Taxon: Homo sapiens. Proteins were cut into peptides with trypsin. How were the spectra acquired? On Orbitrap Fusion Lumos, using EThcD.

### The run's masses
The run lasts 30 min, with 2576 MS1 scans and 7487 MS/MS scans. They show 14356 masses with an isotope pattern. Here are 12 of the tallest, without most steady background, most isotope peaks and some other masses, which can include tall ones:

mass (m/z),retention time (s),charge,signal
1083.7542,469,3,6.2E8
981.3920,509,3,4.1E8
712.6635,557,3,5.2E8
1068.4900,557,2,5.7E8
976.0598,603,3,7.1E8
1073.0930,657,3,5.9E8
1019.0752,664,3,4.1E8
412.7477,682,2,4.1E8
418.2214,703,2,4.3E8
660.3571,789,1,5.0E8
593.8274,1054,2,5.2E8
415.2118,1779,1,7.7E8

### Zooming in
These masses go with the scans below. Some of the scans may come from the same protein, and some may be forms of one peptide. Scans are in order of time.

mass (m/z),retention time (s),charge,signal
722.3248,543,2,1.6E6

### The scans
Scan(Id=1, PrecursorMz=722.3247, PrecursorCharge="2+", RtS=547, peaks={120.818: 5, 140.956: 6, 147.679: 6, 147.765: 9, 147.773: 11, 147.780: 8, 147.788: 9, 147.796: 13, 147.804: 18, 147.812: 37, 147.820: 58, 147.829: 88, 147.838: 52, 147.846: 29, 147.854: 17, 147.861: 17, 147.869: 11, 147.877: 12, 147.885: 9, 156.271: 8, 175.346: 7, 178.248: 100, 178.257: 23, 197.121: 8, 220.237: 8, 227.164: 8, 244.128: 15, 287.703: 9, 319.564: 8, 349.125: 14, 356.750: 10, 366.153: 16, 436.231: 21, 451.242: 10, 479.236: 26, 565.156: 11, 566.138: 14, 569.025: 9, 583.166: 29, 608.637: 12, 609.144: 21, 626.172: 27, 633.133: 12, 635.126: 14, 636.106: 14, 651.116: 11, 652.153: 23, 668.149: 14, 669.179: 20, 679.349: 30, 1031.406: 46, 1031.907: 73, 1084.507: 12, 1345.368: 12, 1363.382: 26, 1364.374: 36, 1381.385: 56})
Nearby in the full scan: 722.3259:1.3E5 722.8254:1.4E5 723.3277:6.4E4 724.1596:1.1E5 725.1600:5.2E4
Fragment annotation: no ion series assigned
Rank 1: none found

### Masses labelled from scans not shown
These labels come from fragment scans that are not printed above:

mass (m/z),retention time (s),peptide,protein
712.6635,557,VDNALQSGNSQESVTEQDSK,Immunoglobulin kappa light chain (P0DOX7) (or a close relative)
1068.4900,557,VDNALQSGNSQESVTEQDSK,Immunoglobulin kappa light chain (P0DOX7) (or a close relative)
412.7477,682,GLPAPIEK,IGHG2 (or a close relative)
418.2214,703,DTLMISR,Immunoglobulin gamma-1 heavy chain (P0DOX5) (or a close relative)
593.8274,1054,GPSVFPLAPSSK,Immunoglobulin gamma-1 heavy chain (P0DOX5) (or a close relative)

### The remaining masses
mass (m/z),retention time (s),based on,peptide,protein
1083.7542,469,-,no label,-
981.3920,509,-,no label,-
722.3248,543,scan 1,no label,-
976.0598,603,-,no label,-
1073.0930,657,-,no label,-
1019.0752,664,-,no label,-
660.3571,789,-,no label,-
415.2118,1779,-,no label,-